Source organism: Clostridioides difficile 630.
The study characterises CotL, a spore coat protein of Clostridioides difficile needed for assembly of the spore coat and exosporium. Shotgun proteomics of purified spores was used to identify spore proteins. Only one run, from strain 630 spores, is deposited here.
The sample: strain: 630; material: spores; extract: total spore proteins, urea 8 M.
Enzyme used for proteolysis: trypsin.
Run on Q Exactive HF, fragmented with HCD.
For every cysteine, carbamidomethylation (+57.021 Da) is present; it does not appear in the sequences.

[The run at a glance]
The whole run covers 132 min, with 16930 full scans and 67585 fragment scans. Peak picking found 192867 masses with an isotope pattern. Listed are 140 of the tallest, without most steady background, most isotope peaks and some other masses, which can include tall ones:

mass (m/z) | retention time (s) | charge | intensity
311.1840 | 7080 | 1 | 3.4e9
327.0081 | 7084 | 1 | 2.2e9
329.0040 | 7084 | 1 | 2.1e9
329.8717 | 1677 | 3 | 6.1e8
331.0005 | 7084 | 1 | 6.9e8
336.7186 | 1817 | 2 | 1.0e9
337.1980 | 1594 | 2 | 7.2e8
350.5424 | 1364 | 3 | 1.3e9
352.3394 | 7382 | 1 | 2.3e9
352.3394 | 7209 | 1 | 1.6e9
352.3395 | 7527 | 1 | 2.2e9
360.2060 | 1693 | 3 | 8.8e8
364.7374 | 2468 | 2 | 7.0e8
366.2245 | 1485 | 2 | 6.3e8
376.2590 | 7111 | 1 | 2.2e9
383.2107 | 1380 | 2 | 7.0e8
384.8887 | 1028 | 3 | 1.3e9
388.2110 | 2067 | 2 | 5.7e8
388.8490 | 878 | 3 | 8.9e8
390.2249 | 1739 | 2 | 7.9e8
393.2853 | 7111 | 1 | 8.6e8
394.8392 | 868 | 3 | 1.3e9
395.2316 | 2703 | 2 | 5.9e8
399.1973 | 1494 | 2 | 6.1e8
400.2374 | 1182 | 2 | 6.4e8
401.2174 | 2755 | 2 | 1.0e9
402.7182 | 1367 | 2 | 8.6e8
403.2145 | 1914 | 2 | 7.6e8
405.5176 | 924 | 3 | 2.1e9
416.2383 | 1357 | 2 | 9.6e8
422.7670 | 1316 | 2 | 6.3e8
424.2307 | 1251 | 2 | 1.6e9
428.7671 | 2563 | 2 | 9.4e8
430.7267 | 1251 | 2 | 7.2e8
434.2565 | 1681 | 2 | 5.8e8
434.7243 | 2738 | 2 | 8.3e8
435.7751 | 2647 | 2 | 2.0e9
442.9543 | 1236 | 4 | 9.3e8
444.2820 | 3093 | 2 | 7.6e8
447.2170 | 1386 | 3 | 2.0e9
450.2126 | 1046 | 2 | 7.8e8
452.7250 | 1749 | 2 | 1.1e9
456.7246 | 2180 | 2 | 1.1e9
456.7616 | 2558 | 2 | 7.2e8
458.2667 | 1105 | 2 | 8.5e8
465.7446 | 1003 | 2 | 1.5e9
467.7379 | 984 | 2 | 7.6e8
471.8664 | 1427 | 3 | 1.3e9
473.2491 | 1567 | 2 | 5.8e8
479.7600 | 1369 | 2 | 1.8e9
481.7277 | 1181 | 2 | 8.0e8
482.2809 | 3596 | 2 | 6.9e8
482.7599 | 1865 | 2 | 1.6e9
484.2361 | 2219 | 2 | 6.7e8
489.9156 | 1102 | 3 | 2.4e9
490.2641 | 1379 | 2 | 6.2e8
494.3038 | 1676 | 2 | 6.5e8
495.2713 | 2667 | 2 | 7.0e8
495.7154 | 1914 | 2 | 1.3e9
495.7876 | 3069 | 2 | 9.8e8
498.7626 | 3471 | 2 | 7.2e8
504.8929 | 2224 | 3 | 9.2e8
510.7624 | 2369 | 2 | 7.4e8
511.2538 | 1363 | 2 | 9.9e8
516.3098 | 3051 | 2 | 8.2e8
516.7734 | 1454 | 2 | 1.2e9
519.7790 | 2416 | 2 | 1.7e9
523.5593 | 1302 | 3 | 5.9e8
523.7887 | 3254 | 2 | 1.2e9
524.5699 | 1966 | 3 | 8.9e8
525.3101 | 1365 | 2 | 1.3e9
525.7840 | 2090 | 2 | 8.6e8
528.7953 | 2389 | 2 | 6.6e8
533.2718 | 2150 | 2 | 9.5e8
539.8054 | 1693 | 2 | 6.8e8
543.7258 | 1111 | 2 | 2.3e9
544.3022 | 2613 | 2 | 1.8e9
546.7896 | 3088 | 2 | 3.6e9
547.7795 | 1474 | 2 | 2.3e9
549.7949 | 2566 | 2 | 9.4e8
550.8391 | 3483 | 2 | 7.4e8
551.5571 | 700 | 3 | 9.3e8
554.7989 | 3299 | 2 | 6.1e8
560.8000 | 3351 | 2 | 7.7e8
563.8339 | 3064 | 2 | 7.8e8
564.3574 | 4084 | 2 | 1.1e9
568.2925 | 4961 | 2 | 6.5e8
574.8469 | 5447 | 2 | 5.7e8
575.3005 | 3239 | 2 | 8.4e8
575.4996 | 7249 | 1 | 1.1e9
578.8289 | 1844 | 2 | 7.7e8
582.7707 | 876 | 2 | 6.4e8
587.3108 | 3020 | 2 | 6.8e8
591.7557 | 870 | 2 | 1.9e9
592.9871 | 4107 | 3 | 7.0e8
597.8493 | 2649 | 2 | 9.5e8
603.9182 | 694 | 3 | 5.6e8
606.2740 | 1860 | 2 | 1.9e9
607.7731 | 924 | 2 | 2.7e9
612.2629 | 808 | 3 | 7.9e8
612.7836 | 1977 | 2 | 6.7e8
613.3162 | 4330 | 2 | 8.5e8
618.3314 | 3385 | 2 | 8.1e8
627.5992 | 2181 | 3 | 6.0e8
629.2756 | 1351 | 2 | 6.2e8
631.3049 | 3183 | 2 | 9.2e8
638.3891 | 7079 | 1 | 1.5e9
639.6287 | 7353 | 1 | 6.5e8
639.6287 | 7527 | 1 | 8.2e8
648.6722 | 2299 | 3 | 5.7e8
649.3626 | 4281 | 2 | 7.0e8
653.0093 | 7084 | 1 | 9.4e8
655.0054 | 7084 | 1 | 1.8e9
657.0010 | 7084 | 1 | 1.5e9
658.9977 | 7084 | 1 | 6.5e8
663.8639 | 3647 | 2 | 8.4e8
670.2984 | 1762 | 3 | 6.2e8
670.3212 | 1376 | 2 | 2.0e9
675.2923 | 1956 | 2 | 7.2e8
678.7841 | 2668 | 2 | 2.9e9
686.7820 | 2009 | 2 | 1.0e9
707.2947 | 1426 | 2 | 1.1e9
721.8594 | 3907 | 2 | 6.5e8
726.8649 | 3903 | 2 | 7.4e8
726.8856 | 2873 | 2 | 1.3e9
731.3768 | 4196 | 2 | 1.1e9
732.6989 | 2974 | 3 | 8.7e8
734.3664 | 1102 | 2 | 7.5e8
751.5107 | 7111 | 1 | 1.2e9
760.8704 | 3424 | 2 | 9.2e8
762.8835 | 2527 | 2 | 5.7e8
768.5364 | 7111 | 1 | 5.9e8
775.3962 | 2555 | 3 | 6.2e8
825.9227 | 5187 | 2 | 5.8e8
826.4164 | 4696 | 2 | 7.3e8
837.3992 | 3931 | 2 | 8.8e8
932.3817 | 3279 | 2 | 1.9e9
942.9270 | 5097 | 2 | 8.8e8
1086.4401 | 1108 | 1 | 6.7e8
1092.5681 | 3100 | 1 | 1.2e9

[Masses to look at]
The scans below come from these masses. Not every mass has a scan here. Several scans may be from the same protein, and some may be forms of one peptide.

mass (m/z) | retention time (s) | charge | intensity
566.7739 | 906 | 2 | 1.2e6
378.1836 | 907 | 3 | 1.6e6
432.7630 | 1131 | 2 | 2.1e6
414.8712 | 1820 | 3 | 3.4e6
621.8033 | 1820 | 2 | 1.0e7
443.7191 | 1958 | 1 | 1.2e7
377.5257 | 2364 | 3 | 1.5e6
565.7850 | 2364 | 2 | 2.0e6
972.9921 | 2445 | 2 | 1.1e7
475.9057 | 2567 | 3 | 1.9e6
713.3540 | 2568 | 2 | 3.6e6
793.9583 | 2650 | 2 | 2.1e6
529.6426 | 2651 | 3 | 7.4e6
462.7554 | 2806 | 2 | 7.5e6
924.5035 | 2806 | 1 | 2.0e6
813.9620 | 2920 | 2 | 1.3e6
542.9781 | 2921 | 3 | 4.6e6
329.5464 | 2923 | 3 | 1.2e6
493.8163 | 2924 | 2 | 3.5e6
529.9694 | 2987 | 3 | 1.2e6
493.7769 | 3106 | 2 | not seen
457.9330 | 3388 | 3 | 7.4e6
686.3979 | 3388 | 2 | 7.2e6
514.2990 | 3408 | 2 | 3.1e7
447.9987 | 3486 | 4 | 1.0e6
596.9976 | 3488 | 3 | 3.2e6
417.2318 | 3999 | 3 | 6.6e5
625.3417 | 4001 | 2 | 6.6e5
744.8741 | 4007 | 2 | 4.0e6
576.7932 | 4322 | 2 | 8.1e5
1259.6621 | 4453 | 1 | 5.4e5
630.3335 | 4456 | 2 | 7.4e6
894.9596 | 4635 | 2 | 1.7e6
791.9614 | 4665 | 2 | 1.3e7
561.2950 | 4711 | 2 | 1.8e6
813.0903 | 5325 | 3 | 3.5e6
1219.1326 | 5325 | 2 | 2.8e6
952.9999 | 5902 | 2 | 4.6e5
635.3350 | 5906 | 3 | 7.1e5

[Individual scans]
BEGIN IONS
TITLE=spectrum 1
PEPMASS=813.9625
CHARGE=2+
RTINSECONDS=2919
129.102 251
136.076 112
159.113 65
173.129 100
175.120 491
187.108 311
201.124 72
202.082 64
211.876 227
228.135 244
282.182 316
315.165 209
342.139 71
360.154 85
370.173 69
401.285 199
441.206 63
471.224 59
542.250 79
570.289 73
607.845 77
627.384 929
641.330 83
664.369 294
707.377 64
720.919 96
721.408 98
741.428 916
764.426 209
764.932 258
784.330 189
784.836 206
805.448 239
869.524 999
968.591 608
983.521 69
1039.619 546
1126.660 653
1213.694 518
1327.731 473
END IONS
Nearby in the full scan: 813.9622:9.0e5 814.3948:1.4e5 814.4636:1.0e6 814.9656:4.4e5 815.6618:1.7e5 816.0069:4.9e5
Likeliest peptide: VSINSSAVKNPELIR [99%]
Protein: Imidazole glycerol phosphate synthase subunit HisF (hisF, Q18C74)
Assignments: 175.12 y1 | 401.29 y3 | 627.38 y5 | 741.43 y6 | 869.52 y7 | 968.59 y8 | 1039.62 y9 | 1126.66 y10 | 1213.69 y11 | 1327.73 y12 | 664.37 y12++ | 720.92 y13++ | 764.43 y14++ | 187.11 b2 | 282.18 b3-H2O | 570.29 b6-H2O | 641.33 b7-H2O | 983.52 b10-NH3 | 159.11 a2 | 805.45 precursor-NH3++ | 173.13 SI-CO internal | 201.12 SI internal | 202.08 NS internal | 228.14 IN internal | 315.17 SIN internal | 360.15 NSSA internal | 764.93 y14++ M+1

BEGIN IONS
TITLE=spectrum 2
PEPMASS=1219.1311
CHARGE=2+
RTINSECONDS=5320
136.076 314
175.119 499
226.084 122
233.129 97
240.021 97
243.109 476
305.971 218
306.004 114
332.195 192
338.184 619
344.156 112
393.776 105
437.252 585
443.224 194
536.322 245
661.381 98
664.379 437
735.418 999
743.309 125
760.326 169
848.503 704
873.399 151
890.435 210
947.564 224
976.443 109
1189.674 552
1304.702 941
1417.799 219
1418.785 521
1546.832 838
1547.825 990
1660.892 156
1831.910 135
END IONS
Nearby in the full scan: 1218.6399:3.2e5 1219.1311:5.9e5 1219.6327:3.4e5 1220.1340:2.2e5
Likeliest peptide: VTNQYGNIEIDNQVIAQVVYR at M+1 [99%]
Protein: Asp23/Gls24 family envelope stress response protein (CD630_25620, Q182Q1)
Assignments: 175.12 y1 | 338.18 y2 | 437.25 y3 | 536.32 y4 | 664.38 y5 | 735.42 y6 | 848.50 y7 | 947.56 y8 | 1189.67 y10 | 1304.70 y11 | 1417.80 y12 | 1546.83 y13 | 443.22 b4 | 890.44 b8 | 760.33 b7-NH3 | 243.11 NQ internal | 344.16 TNQ internal | 136.08 imm(Y) | 1547.83 y13 M+1

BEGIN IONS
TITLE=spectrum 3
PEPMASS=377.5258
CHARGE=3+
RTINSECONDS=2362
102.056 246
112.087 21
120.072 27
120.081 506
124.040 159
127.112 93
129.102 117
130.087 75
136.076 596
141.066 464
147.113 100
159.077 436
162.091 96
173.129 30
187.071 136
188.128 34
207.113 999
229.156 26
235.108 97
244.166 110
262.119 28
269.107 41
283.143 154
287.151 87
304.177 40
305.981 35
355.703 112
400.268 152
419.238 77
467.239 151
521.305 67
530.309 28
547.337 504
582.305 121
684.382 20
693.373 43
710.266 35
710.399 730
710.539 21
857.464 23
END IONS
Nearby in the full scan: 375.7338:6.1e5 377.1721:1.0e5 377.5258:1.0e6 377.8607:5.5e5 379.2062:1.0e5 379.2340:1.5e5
Likeliest peptide: GESFYFRPK [99%]
Protein: Transcriptional regulator, HTH (CD630_10230, Q18AM4)
Assignments: 147.11 y1 | 244.17 y2 | 400.27 y3 | 547.34 y4 | 710.40 y5 | 355.70 y5++ | 857.46 y6 | 187.07 b2 | 129.10 y1-H2O | 130.09 y1-NH3 | 530.31 y4-NH3 | 693.37 y5-NH3 | 159.08 a2 | 207.11 SF-CO internal | 235.11 SF internal | 304.18 FR internal | 467.24 YFR internal | 102.06 imm(E) | 112.09 imm(R-NH3) | 120.08 imm(F) | 136.08 imm(Y)

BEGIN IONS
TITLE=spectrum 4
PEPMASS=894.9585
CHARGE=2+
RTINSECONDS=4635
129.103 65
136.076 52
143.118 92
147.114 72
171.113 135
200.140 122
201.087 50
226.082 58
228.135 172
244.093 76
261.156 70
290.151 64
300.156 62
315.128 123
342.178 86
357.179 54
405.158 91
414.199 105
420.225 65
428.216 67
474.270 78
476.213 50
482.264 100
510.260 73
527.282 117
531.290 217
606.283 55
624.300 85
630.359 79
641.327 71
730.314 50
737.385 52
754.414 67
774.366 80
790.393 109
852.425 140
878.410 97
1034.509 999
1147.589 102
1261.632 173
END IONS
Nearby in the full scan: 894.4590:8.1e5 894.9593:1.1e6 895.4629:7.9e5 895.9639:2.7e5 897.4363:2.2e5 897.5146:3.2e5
Likeliest peptide: VAENINIPFCVGGGVNK at M+1 [99%]
Protein: Imidazole glycerol phosphate synthase subunit HisF (hisF, Q18C74)
Assignments: 147.11 y1 | 261.16 y2 | 474.27 y5 | 531.29 y6 | 630.36 y7 | 790.39 y8 | 1034.51 y10 | 1147.59 y11 | 1261.63 y12 | 171.11 b2 | 300.16 b3 | 414.20 b4 | 527.28 b5 | 641.33 b6 | 754.41 b7 | 129.10 y1-H2O | 510.26 b5-NH3 | 624.30 b6-NH3 | 737.39 b7-NH3 | 143.12 a2 | 200.14 NI-CO internal | 201.09 AE internal | 226.08 EN-H2O internal | 228.14 NI internal | 244.09 EN internal | 315.13 AEN internal | 342.18 NIN internal | 357.18 ENI internal | 405.16 PFC internal | 428.22 AENI internal

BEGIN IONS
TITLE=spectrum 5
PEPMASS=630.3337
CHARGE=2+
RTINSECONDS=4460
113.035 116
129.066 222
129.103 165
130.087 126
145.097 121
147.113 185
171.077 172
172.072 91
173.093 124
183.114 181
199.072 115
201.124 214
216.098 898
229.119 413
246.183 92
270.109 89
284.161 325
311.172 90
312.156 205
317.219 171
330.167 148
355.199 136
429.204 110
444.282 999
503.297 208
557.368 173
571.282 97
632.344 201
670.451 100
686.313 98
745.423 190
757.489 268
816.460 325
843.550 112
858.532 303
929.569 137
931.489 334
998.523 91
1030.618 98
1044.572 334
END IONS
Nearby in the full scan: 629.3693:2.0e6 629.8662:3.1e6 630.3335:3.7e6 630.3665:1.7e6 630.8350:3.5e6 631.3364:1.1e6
Likeliest peptide: TNLDAIEWAVK [99%]
Protein: Imidazole glycerol phosphate synthase subunit HisF (hisF, Q18C74)
Assignments: 147.11 y1 | 246.18 y2 | 317.22 y3 | 503.30 y4 | 632.34 y5 | 745.42 y6 | 816.46 y7 | 931.49 y8 | 1044.57 y9 | 216.10 b2 | 129.10 y1-H2O | 130.09 y1-NH3 | 199.07 b2-NH3 | 311.17 b3-H2O | 312.16 b3-NH3 | 201.12 LD-CO internal | 229.12 LD internal

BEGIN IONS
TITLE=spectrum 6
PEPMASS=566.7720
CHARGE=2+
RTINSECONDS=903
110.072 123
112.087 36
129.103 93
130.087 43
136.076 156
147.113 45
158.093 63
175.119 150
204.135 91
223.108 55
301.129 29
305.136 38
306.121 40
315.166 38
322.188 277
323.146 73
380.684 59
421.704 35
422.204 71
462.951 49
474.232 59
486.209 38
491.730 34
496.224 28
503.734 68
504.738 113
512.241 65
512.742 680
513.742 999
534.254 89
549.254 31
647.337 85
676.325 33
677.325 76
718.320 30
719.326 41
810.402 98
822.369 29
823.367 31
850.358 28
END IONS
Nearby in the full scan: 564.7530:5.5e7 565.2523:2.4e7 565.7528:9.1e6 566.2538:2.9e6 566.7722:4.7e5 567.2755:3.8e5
Likeliest peptide: ANHYISNEGK [99%]
Protein: Transcriptional regulator, HTH (CD630_10230, Q18AM4)
Assignments: 147.11 y1 | 204.14 y2 | 534.25 y5 | 647.34 y6 | 810.40 y7 | 474.23 y8++ | 323.15 b3 | 486.21 b4 | 129.10 y1-H2O | 130.09 y1-NH3 | 315.17 y3-H2O | 305.14 b3-H2O | 306.12 b3-NH3 | 158.09 a2 | 110.07 imm(H) | 136.08 imm(Y)

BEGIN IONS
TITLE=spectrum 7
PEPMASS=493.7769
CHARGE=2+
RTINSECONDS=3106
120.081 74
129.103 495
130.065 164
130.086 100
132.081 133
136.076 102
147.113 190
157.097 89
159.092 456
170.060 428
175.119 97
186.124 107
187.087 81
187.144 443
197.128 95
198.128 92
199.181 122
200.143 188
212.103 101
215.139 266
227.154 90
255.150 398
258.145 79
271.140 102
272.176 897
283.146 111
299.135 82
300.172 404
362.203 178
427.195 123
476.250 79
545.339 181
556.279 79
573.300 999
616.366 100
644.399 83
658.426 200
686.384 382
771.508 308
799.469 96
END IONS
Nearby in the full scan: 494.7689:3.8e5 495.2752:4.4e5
Likeliest peptide: WLIPNSQK at M+1 [99%]
Protein: Transcriptional regulator, HTH (CD630_10230, Q18AM4)
Assignments: 147.11 y1 | 362.20 y3 | 476.25 y4 | 573.30 y5 | 686.38 y6 | 799.47 y7 | 300.17 b2 | 129.10 y1-H2O | 130.09 y1-NH3 | 258.15 y2-NH3 | 556.28 y5-NH3 | 272.18 a2 | 212.10 PN internal | 299.14 PNS internal | 427.20 PNSQ internal | 159.09 imm(W)

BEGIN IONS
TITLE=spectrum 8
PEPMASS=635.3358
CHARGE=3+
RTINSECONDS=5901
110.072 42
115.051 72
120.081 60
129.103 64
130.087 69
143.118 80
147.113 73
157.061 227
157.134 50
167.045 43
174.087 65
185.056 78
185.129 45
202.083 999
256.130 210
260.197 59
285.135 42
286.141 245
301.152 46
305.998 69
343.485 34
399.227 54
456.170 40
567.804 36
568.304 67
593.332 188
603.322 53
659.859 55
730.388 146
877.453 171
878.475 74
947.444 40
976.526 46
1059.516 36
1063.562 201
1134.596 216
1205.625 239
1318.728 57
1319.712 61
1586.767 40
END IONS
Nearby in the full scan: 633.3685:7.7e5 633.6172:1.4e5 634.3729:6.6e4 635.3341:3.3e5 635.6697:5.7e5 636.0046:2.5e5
Likeliest peptide: SNVDGILAASVFHFGEIK [99%]
Protein: Imidazole glycerol phosphate synthase subunit HisF (hisF, Q18C74)
Assignments: 147.11 y1 | 260.20 y2 | 593.33 y5 | 730.39 y6 | 877.45 y7 | 976.53 y8 | 1063.56 y9 | 1134.60 y10 | 567.80 y10++ | 1205.63 y11 | 603.32 y11++ | 1318.73 y12 | 659.86 y12++ | 202.08 b2 | 301.15 b3 | 129.10 y1-H2O | 130.09 y1-NH3 | 185.06 b2-NH3 | 456.17 b5-NH3 | 174.09 a2 | 157.13 LA-CO internal | 185.13 LA internal | 285.14 FH internal | 286.14 DGI internal | 399.23 DGIL internal | 110.07 imm(H) | 120.08 imm(F)

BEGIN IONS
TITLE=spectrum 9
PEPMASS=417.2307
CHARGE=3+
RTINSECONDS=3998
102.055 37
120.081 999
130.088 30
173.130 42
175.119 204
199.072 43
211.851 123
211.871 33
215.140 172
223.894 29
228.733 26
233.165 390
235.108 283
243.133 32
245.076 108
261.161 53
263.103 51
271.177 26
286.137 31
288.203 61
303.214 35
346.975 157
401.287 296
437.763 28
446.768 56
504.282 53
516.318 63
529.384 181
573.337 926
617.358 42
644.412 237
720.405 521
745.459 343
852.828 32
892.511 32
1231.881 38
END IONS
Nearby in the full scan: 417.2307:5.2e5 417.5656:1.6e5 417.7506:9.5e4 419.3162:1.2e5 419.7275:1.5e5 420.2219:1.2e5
Likeliest peptide: LEDFTDILRK [98%]
Protein: Imidazole glycerol phosphate synthase subunit HisF (hisF, Q18C74)
Assignments: 303.21 y2 | 529.38 y4 | 644.41 y5 | 745.46 y6 | 446.77 y7++ | 504.28 y8++ | 243.13 b2 | 130.09 y1-NH3 | 437.76 y7-H2O++ | 215.14 a2 | 102.06 imm(E) | 120.08 imm(F)

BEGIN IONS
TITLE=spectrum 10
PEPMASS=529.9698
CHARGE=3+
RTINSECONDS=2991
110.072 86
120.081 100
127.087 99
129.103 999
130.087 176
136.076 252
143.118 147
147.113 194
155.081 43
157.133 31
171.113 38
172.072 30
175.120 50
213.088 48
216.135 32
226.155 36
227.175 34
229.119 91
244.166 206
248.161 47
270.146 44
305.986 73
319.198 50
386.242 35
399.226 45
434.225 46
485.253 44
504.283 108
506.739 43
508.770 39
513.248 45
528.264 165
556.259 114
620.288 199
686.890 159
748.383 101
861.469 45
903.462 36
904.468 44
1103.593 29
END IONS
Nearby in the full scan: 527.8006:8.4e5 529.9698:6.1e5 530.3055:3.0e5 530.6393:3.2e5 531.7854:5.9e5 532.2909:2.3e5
Likeliest peptide: SKGIVELLKGEN[+0.9840]ATK [99%]
Protein: Asp23/Gls24 family envelope stress response protein (CD630_25620, Q182Q1)
Assignments: 147.11 y1 | 248.16 y2 | 319.20 y3 | 434.23 y4 | 620.29 y6 | 748.38 y7 | 861.47 y8 | 1103.59 y10 | 686.89 y13++ | 216.14 b2 | 386.24 b4 | 129.10 y1-H2O | 130.09 y1-NH3 | 399.23 GIVE internal

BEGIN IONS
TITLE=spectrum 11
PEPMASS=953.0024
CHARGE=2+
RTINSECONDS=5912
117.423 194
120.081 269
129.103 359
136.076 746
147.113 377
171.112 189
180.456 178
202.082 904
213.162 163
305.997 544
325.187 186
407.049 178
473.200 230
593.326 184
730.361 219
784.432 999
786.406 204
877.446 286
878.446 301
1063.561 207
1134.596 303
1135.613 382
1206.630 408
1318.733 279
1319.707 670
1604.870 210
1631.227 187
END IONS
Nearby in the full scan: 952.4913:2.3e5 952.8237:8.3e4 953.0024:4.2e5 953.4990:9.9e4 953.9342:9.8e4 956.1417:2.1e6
Likeliest peptide: SNVDGILAASVFHFGEIK at M+1 [90%]
Protein: Imidazole glycerol phosphate synthase subunit HisF (hisF, Q18C74)
Assignments: 147.11 y1 | 593.33 y5 | 877.45 y7 | 1063.56 y9 | 1134.60 y10 | 1318.73 y12 | 202.08 b2 | 473.20 b5 | 129.10 y1-H2O | 120.08 imm(F) | 878.45 y7 M+1

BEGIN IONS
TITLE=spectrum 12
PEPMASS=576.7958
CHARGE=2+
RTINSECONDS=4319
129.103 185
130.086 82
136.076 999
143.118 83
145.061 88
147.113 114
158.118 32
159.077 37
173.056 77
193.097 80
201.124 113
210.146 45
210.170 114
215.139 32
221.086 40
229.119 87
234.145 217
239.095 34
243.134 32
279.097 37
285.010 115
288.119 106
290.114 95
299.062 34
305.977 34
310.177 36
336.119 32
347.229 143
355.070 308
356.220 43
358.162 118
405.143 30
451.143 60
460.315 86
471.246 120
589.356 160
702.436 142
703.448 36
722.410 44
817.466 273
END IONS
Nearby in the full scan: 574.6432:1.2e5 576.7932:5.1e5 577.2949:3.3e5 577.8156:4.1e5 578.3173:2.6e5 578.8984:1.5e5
Likeliest peptide: N[+0.9840]GYDIELLSK [98%]
Protein: Imidazole glycerol phosphate synthase subunit HisF (hisF, Q18C74)
Assignments: 147.11 y1 | 234.15 y2 | 347.23 y3 | 460.32 y4 | 589.36 y5 | 702.44 y6 | 817.47 y7 | 173.06 b2 | 336.12 b3 | 451.14 b4 | 129.10 y1-H2O | 130.09 y1-NH3 | 145.06 a2 | 201.12 LS internal | 215.14 IE-CO internal | 229.12 DI internal | 243.13 IE internal | 279.10 YD internal | 356.22 IEL internal | 358.16 DIE internal | 471.25 DIEL internal | 136.08 imm(Y)

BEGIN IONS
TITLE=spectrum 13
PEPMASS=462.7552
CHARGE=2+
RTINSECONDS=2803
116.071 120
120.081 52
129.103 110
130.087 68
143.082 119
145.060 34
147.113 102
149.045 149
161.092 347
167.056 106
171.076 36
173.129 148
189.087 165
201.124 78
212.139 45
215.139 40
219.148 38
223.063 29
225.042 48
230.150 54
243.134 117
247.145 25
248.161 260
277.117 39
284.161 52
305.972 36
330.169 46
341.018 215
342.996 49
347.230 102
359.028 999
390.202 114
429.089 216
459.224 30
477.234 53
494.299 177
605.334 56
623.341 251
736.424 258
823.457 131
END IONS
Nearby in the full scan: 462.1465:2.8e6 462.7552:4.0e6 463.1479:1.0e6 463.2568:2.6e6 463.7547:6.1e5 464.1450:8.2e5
Likeliest peptide: TSLEFVTK [99%]
Protein: Imidazole glycerol phosphate synthase subunit HisF (hisF, Q18C74)
Assignments: 147.11 y1 | 248.16 y2 | 347.23 y3 | 494.30 y4 | 623.34 y5 | 736.42 y6 | 823.46 y7 | 189.09 b2 | 129.10 y1-H2O | 130.09 y1-NH3 | 230.15 y2-H2O | 605.33 y5-H2O | 171.08 b2-H2O | 284.16 b3-H2O | 161.09 a2 | 173.13 SL-CO internal | 201.12 SL internal | 215.14 LE-CO internal | 219.15 FV-CO internal | 243.13 LE internal | 247.15 FV internal | 277.12 EF internal | 330.17 SLE internal | 390.20 LEF internal | 477.23 SLEF internal | 120.08 imm(F)

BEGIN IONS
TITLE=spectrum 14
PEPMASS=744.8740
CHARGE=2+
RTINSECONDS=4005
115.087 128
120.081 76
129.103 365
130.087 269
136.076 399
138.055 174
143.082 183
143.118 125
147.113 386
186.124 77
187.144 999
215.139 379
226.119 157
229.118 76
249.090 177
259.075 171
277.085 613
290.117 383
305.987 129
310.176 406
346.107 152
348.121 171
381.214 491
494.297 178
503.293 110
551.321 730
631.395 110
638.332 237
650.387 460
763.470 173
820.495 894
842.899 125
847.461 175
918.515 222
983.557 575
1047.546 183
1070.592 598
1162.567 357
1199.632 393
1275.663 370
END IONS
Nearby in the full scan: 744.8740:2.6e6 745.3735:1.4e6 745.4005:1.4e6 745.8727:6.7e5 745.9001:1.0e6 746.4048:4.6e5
Likeliest peptide: AAM[+15.9949]ESYGLVGLAYK [99%]
Protein: Asp23/Gls24 family envelope stress response protein (CD630_25620, Q182Q1)
Assignments: 147.11 y1 | 310.18 y2 | 381.21 y3 | 494.30 y4 | 551.32 y5 | 650.39 y6 | 763.47 y7 | 820.50 y8 | 983.56 y9 | 1070.59 y10 | 1199.63 y11 | 143.08 b2 | 290.12 b3 | 129.10 y1-H2O | 130.09 y1-NH3 | 226.12 b3-CH4SO | 115.09 a2 | 249.09 M[+15.9949]E-CO internal | 259.08 M[+15.9949]E-H2O internal | 277.09 M[+15.9949]E internal | 348.12 AM[+15.9949]E internal | 136.08 imm(Y)
Another precursor seems to contribute: TILDEATDKWGIK, charge 2, m/z 745.40; its peaks: 215.14 b2 | 631.40 y5 | 1047.55 y9 | 1162.57 y10 | 1275.66 y11

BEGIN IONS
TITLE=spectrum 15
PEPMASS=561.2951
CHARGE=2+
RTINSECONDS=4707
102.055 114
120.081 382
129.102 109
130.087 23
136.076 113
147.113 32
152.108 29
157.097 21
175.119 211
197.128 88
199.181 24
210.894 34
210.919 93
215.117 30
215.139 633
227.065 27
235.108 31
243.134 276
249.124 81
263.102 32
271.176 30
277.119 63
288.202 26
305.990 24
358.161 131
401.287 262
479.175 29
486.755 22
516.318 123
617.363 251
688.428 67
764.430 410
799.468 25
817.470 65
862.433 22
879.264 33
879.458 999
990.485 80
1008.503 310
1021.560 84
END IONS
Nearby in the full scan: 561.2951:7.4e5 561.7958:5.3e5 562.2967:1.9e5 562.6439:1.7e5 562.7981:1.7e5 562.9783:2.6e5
Against scan 9, the neutral mass is about 128.09 Da lighter. Recurring here: scan 9's b2. Shifted by that mass: scan 9's y2 to 175.12 (y1 here), y4 to 401.29 (y3 here), y5 to 516.32 (y4 here), y6 to 617.36 (y5 here).
Likeliest peptide: LEDFTDILR [99%]
Protein: Imidazole glycerol phosphate synthase subunit HisF (hisF, Q18C74)
Assignments: 175.12 y1 | 288.20 y2 | 401.29 y3 | 516.32 y4 | 617.36 y5 | 764.43 y6 | 879.46 y7 | 1008.50 y8 | 243.13 b2 | 358.16 b3 | 271.18 y2-NH3 | 862.43 y7-NH3 | 990.49 y8-H2O | 215.14 a2 | 235.11 DF-CO internal | 249.12 FT internal | 263.10 DF internal | 479.18 DFTD internal | 102.06 imm(E) | 120.08 imm(F)

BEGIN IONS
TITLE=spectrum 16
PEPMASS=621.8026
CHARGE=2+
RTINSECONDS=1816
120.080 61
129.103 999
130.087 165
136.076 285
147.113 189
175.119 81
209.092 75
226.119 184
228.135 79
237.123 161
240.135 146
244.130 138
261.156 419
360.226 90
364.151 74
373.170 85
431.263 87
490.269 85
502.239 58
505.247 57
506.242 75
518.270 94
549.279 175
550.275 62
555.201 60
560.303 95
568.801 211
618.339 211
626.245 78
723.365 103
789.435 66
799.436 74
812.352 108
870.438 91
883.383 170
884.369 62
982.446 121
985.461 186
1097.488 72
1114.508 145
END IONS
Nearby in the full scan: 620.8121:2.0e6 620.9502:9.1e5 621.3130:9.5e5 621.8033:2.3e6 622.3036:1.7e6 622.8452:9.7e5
Likeliest peptide: KEDFYEAVNK [99%]
Protein: Imidazole glycerol phosphate synthase subunit HisF (hisF, Q18C74)
Assignments: 147.11 y1 | 261.16 y2 | 360.23 y3 | 431.26 y4 | 560.30 y5 | 723.37 y6 | 870.44 y7 | 985.46 y8 | 1114.51 y9 | 373.17 b3 | 812.35 b6 | 883.38 b7 | 982.45 b8 | 129.10 y1-H2O | 130.09 y1-NH3 | 244.13 y2-NH3 | 1097.49 y9-NH3 | 240.14 b2-H2O | 502.24 b4-H2O | 364.15 YEA internal | 120.08 imm(F) | 136.08 imm(Y)

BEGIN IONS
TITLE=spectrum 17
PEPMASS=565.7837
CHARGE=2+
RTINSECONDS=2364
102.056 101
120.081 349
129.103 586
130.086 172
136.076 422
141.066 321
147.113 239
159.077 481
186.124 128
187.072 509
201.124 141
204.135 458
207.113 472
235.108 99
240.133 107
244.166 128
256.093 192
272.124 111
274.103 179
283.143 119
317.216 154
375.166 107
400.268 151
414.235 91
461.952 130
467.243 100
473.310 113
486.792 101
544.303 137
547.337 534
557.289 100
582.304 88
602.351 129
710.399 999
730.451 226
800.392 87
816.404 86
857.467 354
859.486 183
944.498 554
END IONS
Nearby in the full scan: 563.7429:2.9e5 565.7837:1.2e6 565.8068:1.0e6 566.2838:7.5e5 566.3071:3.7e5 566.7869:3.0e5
The same neutral mass as scan 3, in a different charge state and at about the same time. The peaks in common include scan 3's b2, y1, y2, y3, y4, y5 and y6.
Likeliest peptide: GESFYFRPK [99%]
Protein: Transcriptional regulator, HTH (CD630_10230, Q18AM4)
Assignments: 147.11 y1 | 244.17 y2 | 400.27 y3 | 547.34 y4 | 710.40 y5 | 857.47 y6 | 944.50 y7 | 187.07 b2 | 274.10 b3 | 129.10 y1-H2O | 130.09 y1-NH3 | 256.09 b3-H2O | 159.08 a2 | 207.11 SF-CO internal | 235.11 SF internal | 467.24 YFR internal | 102.06 imm(E) | 120.08 imm(F) | 136.08 imm(Y)

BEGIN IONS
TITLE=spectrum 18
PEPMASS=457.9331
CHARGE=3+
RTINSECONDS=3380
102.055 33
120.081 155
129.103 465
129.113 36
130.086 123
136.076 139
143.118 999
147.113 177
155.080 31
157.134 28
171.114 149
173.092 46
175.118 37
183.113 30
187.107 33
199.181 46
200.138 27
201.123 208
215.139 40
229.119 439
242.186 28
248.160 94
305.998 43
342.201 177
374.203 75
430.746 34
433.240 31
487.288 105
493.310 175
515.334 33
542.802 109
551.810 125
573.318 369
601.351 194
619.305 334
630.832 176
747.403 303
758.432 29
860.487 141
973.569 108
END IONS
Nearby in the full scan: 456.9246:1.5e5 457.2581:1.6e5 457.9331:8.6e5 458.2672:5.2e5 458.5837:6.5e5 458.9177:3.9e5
Likeliest peptide: GIVELLKGENATK [99%]
Protein: Asp23/Gls24 family envelope stress response protein (CD630_25620, Q182Q1)
Assignments: 147.11 y1 | 248.16 y2 | 433.24 y4 | 619.31 y6 | 747.40 y7 | 374.20 y7++ | 860.49 y8 | 430.75 y8++ | 973.57 y9 | 487.29 y9++ | 551.81 y10++ | 601.35 y11++ | 171.11 b2 | 129.10 y1-H2O | 130.09 y1-NH3 | 542.80 y10-H2O++ | 143.12 a2 | 242.19 a3 | 155.08 AT-H2O internal | 173.09 AT internal | 201.12 VE-CO internal | 229.12 VE internal | 342.20 IVE internal | 102.06 imm(E)

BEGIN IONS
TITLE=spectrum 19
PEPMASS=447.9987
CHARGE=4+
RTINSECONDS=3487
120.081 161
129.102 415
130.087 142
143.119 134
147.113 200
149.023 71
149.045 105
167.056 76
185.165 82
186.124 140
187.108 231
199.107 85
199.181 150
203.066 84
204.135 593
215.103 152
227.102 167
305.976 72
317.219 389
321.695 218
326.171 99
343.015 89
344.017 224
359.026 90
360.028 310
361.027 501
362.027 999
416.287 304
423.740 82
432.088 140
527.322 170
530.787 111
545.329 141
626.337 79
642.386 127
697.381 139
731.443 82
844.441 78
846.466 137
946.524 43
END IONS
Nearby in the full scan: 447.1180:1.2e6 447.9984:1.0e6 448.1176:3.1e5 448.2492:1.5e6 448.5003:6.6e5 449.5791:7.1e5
Likeliest peptide: KFKDIVDVDSPEVLGK [99%]
Protein: Imidazole glycerol phosphate synthase subunit HisF (hisF, Q18C74)
Assignments: 147.11 y1 | 204.14 y2 | 317.22 y3 | 416.29 y4 | 545.33 y5 | 642.39 y6 | 321.70 y6++ | 844.44 y8 | 731.44 b6 | 846.47 b7 | 423.74 b7++ | 530.79 b9++ | 129.10 y1-H2O | 130.09 y1-NH3 | 186.12 y2-H2O | 187.11 y2-NH3 | 527.32 y5-H2O | 199.11 PE-CO internal | 203.07 DS internal | 215.10 VD internal | 227.10 PE internal | 326.17 PEV internal | 120.08 imm(F)

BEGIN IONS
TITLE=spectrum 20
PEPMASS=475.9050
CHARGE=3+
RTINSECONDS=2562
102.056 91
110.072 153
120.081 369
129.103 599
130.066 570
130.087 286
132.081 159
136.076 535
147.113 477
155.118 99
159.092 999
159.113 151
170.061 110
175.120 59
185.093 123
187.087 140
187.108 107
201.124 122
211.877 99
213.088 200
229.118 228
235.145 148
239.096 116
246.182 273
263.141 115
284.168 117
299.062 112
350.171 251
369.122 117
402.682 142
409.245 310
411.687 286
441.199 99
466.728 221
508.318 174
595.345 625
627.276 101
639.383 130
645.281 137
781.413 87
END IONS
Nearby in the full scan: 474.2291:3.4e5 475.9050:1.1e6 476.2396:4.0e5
Likeliest peptide: KNEEGSWSVYVK [99%]
Protein: Imidazole glycerol phosphate synthase subunit HisF (hisF, Q18C74)
Assignments: 147.11 y1 | 246.18 y2 | 409.25 y3 | 508.32 y4 | 595.35 y5 | 781.41 y6 | 645.28 b6 | 129.10 y1-H2O | 130.09 y1-NH3 | 627.28 b6-H2O | 159.11 SV-CO internal | 187.11 SV internal | 235.15 VY-CO internal | 263.14 VY internal | 350.17 SVY internal | 102.06 imm(E) | 136.08 imm(Y) | 159.09 imm(W)

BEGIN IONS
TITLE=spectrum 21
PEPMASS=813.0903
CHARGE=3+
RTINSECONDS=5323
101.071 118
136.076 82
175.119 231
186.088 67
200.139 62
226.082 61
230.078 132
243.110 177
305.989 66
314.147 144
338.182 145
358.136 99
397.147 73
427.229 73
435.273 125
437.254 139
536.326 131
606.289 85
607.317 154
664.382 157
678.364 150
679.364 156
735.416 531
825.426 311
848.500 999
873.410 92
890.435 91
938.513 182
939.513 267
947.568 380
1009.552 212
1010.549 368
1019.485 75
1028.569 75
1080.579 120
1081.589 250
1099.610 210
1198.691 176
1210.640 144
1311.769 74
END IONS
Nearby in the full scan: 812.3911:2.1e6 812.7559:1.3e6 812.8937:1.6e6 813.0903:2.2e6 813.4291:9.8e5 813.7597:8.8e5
Likeliest peptide: VTNQYGNIEIDNQVIAQVVYR at M+1 [98%]
Protein: Asp23/Gls24 family envelope stress response protein (CD630_25620, Q182Q1)
Assignments: 175.12 y1 | 338.18 y2 | 437.25 y3 | 664.38 y5 | 735.42 y6 | 848.50 y7 | 947.57 y8 | 606.29 b5 | 890.44 b8 | 1019.49 b9 | 873.41 b8-NH3 | 230.08 DN internal | 243.11 NQ internal | 358.14 DNQ internal | 101.07 imm(Q) | 136.08 imm(Y)

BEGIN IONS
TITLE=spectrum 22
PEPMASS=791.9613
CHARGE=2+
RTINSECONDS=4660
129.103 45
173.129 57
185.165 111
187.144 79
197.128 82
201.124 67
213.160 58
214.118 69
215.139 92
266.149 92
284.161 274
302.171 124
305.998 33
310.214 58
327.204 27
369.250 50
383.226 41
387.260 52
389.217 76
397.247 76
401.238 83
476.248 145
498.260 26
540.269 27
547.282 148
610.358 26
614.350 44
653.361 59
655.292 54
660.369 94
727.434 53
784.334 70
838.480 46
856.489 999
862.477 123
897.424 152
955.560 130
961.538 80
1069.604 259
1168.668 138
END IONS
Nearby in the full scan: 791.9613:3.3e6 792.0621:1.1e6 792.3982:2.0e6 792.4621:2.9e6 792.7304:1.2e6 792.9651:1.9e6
Likeliest peptide: ITSLVNVPVIASGGAGK [99%]
Protein: Imidazole glycerol phosphate synthase subunit HisF (hisF, Q18C74)
Assignments: 389.22 y5 | 476.25 y6 | 547.28 y7 | 660.37 y8 | 856.49 y10 | 955.56 y11 | 1069.60 y12 | 1168.67 y13 | 215.14 b2 | 302.17 b3 | 727.43 b7 | 129.10 y1-H2O | 838.48 y10-H2O | 197.13 b2-H2O | 284.16 b3-H2O | 397.25 b4-H2O | 610.36 b6-H2O | 187.14 a2 | 173.13 SL-CO internal | 185.17 LV-CO internal | 201.12 SL internal | 213.16 LV internal | 214.12 VN internal | 310.21 PVI internal | 327.20 LVN internal | 401.24 TSLV internal

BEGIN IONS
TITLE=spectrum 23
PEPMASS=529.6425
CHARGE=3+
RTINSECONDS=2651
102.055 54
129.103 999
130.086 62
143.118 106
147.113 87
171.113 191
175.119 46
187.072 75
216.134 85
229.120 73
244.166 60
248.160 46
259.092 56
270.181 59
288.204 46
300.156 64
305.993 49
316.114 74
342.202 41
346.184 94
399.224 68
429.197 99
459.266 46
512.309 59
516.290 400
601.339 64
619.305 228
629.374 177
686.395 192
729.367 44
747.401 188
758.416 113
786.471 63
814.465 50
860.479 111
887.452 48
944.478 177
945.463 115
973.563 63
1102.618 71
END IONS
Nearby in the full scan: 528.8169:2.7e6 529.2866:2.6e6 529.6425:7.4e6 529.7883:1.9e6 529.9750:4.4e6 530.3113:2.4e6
Compared with scan 10, this peptide measures about 0.98 Da lighter. Shared peaks include scan 10's b2, y1 and y2. Moved by the same mass, divided by the ion's charge: that scan's y6 to 619.31, y7 to 747.40, y8 to 860.48, y10 to 1102.62, y13++ to 686.40.
Likeliest peptide: SKGIVELLKGENATK [99%]
Protein: Asp23/Gls24 family envelope stress response protein (CD630_25620, Q182Q1)
Assignments: 147.11 y1 | 248.16 y2 | 619.31 y6 | 747.40 y7 | 860.48 y8 | 973.56 y9 | 1102.62 y10 | 601.34 y11++ | 686.40 y13++ | 216.13 b2 | 129.10 y1-H2O | 130.09 y1-NH3 | 270.18 GIV internal | 342.20 IVE internal | 399.22 GIVE internal | 102.06 imm(E)

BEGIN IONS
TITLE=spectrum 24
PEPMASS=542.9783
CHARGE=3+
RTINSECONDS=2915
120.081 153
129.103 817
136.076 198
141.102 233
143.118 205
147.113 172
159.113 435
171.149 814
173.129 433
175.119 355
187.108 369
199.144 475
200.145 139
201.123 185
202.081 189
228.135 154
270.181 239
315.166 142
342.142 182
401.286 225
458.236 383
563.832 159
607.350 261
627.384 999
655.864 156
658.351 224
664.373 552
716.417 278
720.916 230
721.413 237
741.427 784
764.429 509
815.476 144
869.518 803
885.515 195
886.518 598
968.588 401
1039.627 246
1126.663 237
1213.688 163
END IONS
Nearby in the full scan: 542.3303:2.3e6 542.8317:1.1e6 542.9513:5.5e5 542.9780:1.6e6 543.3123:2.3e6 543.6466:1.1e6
Same neutral mass as scan 1, in a different charge state and at about the same time. Shared peaks include scan 1's y7, y8, y9, y10, y11, y12++, y13++ and y14++.
Likeliest peptide: VSINSSAVKNPELIR [99%]
Protein: Imidazole glycerol phosphate synthase subunit HisF (hisF, Q18C74)
Assignments: 175.12 y1 | 401.29 y3 | 627.38 y5 | 741.43 y6 | 869.52 y7 | 968.59 y8 | 1039.63 y9 | 1126.66 y10 | 563.83 y10++ | 1213.69 y11 | 607.35 y11++ | 664.37 y12++ | 720.92 y13++ | 764.43 y14++ | 187.11 b2 | 655.86 y12-NH3++ | 159.11 a2 | 173.13 SI-CO internal | 201.12 SI internal | 202.08 NS internal | 228.14 IN internal | 315.17 SIN internal | 721.41 y13++ M+1

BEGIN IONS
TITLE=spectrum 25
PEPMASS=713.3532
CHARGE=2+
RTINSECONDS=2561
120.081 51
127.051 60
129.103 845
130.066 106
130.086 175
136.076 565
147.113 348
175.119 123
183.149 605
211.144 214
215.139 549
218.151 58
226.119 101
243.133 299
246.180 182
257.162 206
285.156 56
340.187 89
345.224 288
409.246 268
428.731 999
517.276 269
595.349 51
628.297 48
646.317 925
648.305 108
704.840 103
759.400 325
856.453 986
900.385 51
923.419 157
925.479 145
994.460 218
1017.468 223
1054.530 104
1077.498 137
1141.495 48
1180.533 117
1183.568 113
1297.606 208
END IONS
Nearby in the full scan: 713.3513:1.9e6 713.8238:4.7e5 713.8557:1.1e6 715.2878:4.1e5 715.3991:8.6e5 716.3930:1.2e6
Same neutral mass as scan 20, at another charge and at about the same time. The peaks in common include that scan's y1, y2, y3 and y5.
Likeliest peptide: KNEEGSWSVYVK [99%]
Protein: Imidazole glycerol phosphate synthase subunit HisF (hisF, Q18C74)
Assignments: 147.11 y1 | 246.18 y2 | 409.25 y3 | 595.35 y5 | 925.48 y8 | 1054.53 y9 | 1183.57 y10 | 1297.61 y11 | 1017.47 b9 | 1180.53 b10 | 129.10 y1-H2O | 130.09 y1-NH3 | 226.12 b2-NH3 | 900.39 b8-H2O | 704.84 precursor-NH3++ | 136.08 imm(Y)

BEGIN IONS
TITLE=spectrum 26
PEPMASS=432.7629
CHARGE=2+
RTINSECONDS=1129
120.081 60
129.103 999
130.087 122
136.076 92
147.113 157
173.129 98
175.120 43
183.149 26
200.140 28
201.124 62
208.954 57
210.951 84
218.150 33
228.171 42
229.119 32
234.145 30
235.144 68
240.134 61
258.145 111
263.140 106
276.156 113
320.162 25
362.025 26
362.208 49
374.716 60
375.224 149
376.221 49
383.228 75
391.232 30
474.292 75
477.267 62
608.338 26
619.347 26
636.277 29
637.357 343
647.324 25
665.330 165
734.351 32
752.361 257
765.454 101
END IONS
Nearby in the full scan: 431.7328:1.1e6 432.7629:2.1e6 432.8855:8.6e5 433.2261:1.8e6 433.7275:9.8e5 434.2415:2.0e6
Likeliest peptide: VKYVVEK [99%]
Protein: Asp23/Gls24 family envelope stress response protein (CD630_25620, Q182Q1)
Assignments: 147.11 y1 | 276.16 y2 | 375.22 y3 | 474.29 y4 | 637.36 y5 | 765.45 y6 | 383.23 y6++ | 228.17 b2 | 391.23 b3 | 129.10 y1-H2O | 130.09 y1-NH3 | 258.15 y2-H2O | 619.35 y5-H2O | 374.72 y6-NH3++ | 362.21 YVV internal | 136.08 imm(Y)
Another precursor seems to contribute: LSGMTGTAK, charge 2, m/z 433.23; its peaks: 201.12 b2 | 218.15 y2 | 376.22 y4 | 477.27 y5 | 665.33 y7 | 752.36 y8

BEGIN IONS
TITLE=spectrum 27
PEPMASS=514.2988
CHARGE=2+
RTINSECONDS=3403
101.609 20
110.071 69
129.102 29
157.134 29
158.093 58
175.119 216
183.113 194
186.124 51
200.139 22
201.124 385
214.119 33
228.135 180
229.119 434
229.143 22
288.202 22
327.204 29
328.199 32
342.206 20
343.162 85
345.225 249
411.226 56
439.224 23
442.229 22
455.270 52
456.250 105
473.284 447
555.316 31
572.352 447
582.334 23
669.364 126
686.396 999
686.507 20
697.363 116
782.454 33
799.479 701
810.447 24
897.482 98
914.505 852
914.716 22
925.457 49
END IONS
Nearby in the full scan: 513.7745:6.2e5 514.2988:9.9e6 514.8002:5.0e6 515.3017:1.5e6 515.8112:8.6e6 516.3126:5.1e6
Likeliest peptide: IDINVQGIR [99%]
Protein: Asp23/Gls24 family envelope stress response protein (CD630_25620, Q182Q1)
Assignments: 175.12 y1 | 288.20 y2 | 345.23 y3 | 473.28 y4 | 572.35 y5 | 686.40 y6 | 799.48 y7 | 914.51 y8 | 229.12 b2 | 342.21 b3 | 456.25 b4 | 555.32 b5 | 158.09 y1-NH3 | 328.20 y3-NH3 | 455.27 y4-H2O | 669.36 y6-NH3 | 782.45 y7-NH3 | 897.48 y8-NH3 | 439.22 b4-NH3 | 201.12 a2 | 186.12 NV-CO internal | 200.14 IN-CO internal | 214.12 NV internal | 228.14 IN internal | 327.20 INV internal | 343.16 DIN internal | 442.23 DINV internal

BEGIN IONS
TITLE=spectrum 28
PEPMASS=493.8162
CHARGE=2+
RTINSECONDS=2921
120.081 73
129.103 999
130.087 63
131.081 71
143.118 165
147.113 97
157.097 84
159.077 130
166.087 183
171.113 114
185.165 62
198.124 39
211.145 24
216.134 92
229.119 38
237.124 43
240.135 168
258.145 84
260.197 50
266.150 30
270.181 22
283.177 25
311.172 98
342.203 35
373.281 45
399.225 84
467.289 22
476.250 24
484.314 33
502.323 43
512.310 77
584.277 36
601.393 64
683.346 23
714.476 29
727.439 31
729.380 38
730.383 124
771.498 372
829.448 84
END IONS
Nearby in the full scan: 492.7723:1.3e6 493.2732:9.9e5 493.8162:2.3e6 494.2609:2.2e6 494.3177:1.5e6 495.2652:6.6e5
Relative to scan 23, the neutral mass is about 600.29 Da lighter. The peaks in common include scan 23's b2 and y1. Moved by the same mass: scan 23's y8 to 260.20 (y2 here), y9 to 373.28 (y3 here), y10 to 502.32 (y4 here).
Likeliest peptide: SKGIVELLK [99%]
Protein: Asp23/Gls24 family envelope stress response protein (CD630_25620, Q182Q1)
Assignments: 147.11 y1 | 260.20 y2 | 373.28 y3 | 502.32 y4 | 601.39 y5 | 714.48 y6 | 771.50 y7 | 216.13 b2 | 727.44 b7 | 129.10 y1-H2O | 130.09 y1-NH3 | 484.31 y4-H2O | 198.12 b2-H2O | 270.18 GIV internal | 342.20 IVE internal | 399.23 GIVE internal

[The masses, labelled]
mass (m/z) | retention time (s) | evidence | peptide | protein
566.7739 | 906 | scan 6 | ANHYISNEGK | Transcriptional regulator, HTH (Q18AM4)
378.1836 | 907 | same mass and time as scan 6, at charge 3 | ANHYISNEGK | Transcriptional regulator, HTH (Q18AM4)
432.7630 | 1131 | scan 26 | VKYVVEK | Asp23/Gls24 family envelope stress response protein (Q182Q1)
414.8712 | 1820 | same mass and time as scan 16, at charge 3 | KEDFYEAVNK | hisF
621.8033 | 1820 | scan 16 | KEDFYEAVNK | hisF
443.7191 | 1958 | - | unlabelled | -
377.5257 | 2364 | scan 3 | GESFYFRPK | Transcriptional regulator, HTH (Q18AM4)
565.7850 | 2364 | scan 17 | GESFYFRPK | Transcriptional regulator, HTH (Q18AM4)
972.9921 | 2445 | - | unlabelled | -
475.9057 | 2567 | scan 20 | KNEEGSWSVYVK | hisF
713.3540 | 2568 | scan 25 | KNEEGSWSVYVK | hisF
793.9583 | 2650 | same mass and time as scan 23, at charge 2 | SKGIVELLKGENATK | Asp23/Gls24 family envelope stress response protein (Q182Q1)
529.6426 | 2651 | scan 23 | SKGIVELLKGENATK | Asp23/Gls24 family envelope stress response protein (Q182Q1)
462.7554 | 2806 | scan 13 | TSLEFVTK | hisF
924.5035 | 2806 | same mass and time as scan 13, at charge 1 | TSLEFVTK | hisF
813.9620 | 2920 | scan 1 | VSINSSAVKNPELIR | hisF
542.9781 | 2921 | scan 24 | VSINSSAVKNPELIR | hisF
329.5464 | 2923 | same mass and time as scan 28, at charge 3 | SKGIVELLK | Asp23/Gls24 family envelope stress response protein (Q182Q1)
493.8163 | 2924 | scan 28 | SKGIVELLK | Asp23/Gls24 family envelope stress response protein (Q182Q1)
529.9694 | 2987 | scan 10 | SKGIVELLKGEN[+0.9840]ATK | Asp23/Gls24 family envelope stress response protein (Q182Q1)
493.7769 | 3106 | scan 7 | WLIPNSQK at M+1 | Transcriptional regulator, HTH (Q18AM4)
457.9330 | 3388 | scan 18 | GIVELLKGENATK | Asp23/Gls24 family envelope stress response protein (Q182Q1)
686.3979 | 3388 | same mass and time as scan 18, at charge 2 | GIVELLKGENATK | Asp23/Gls24 family envelope stress response protein (Q182Q1)
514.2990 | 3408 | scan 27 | IDINVQGIR | Asp23/Gls24 family envelope stress response protein (Q182Q1)
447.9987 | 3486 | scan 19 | KFKDIVDVDSPEVLGK | hisF
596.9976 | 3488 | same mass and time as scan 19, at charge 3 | KFKDIVDVDSPEVLGK | hisF
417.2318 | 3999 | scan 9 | LEDFTDILRK | hisF
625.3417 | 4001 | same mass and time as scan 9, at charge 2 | LEDFTDILRK | hisF
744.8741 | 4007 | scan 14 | AAM[+15.9949]ESYGLVGLAYK | Asp23/Gls24 family envelope stress response protein (Q182Q1)
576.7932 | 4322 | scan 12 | N[+0.9840]GYDIELLSK | hisF
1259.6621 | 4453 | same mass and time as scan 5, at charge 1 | TNLDAIEWAVK | hisF
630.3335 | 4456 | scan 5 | TNLDAIEWAVK | hisF
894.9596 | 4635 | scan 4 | VAENINIPFCVGGGVNK at M+1 | hisF
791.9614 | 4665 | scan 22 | ITSLVNVPVIASGGAGK | hisF
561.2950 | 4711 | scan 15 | LEDFTDILR | hisF
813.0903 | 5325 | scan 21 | VTNQYGNIEIDNQVIAQVVYR at M+1 | Asp23/Gls24 family envelope stress response protein (Q182Q1)
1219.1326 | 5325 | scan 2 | VTNQYGNIEIDNQVIAQVVYR at M+1 | Asp23/Gls24 family envelope stress response protein (Q182Q1)
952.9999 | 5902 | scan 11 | SNVDGILAASVFHFGEIK at M+1 | hisF
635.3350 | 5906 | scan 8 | SNVDGILAASVFHFGEIK | hisF

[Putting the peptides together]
- Scans 1, 4, 5, 8, 9, 11, 12, 13, 15, 16, 19, 20, 22, 24 and 25: 12 peptides of Imidazole glycerol phosphate synthase subunit HisF (hisF, Q18C74). These scans cover residues 22-37, 61-95, 100-114, 133-144, 150-160 and 181-235 of its 252 residues.
- Scans 2, 10, 14, 18, 21, 23, 26, 27 and 28: 7 peptides of Asp23/Gls24 family envelope stress response protein (CD630_25620, Q182Q1). These scans cover residues 5-54, 91-97 and 106-114 of its 116 residues.
- Scans 3, 6, 7 and 17: 3 peptides of Transcriptional regulator, HTH (CD630_10230, Q18AM4). These scans cover residues 91-98 and 147-165 of its 179 residues.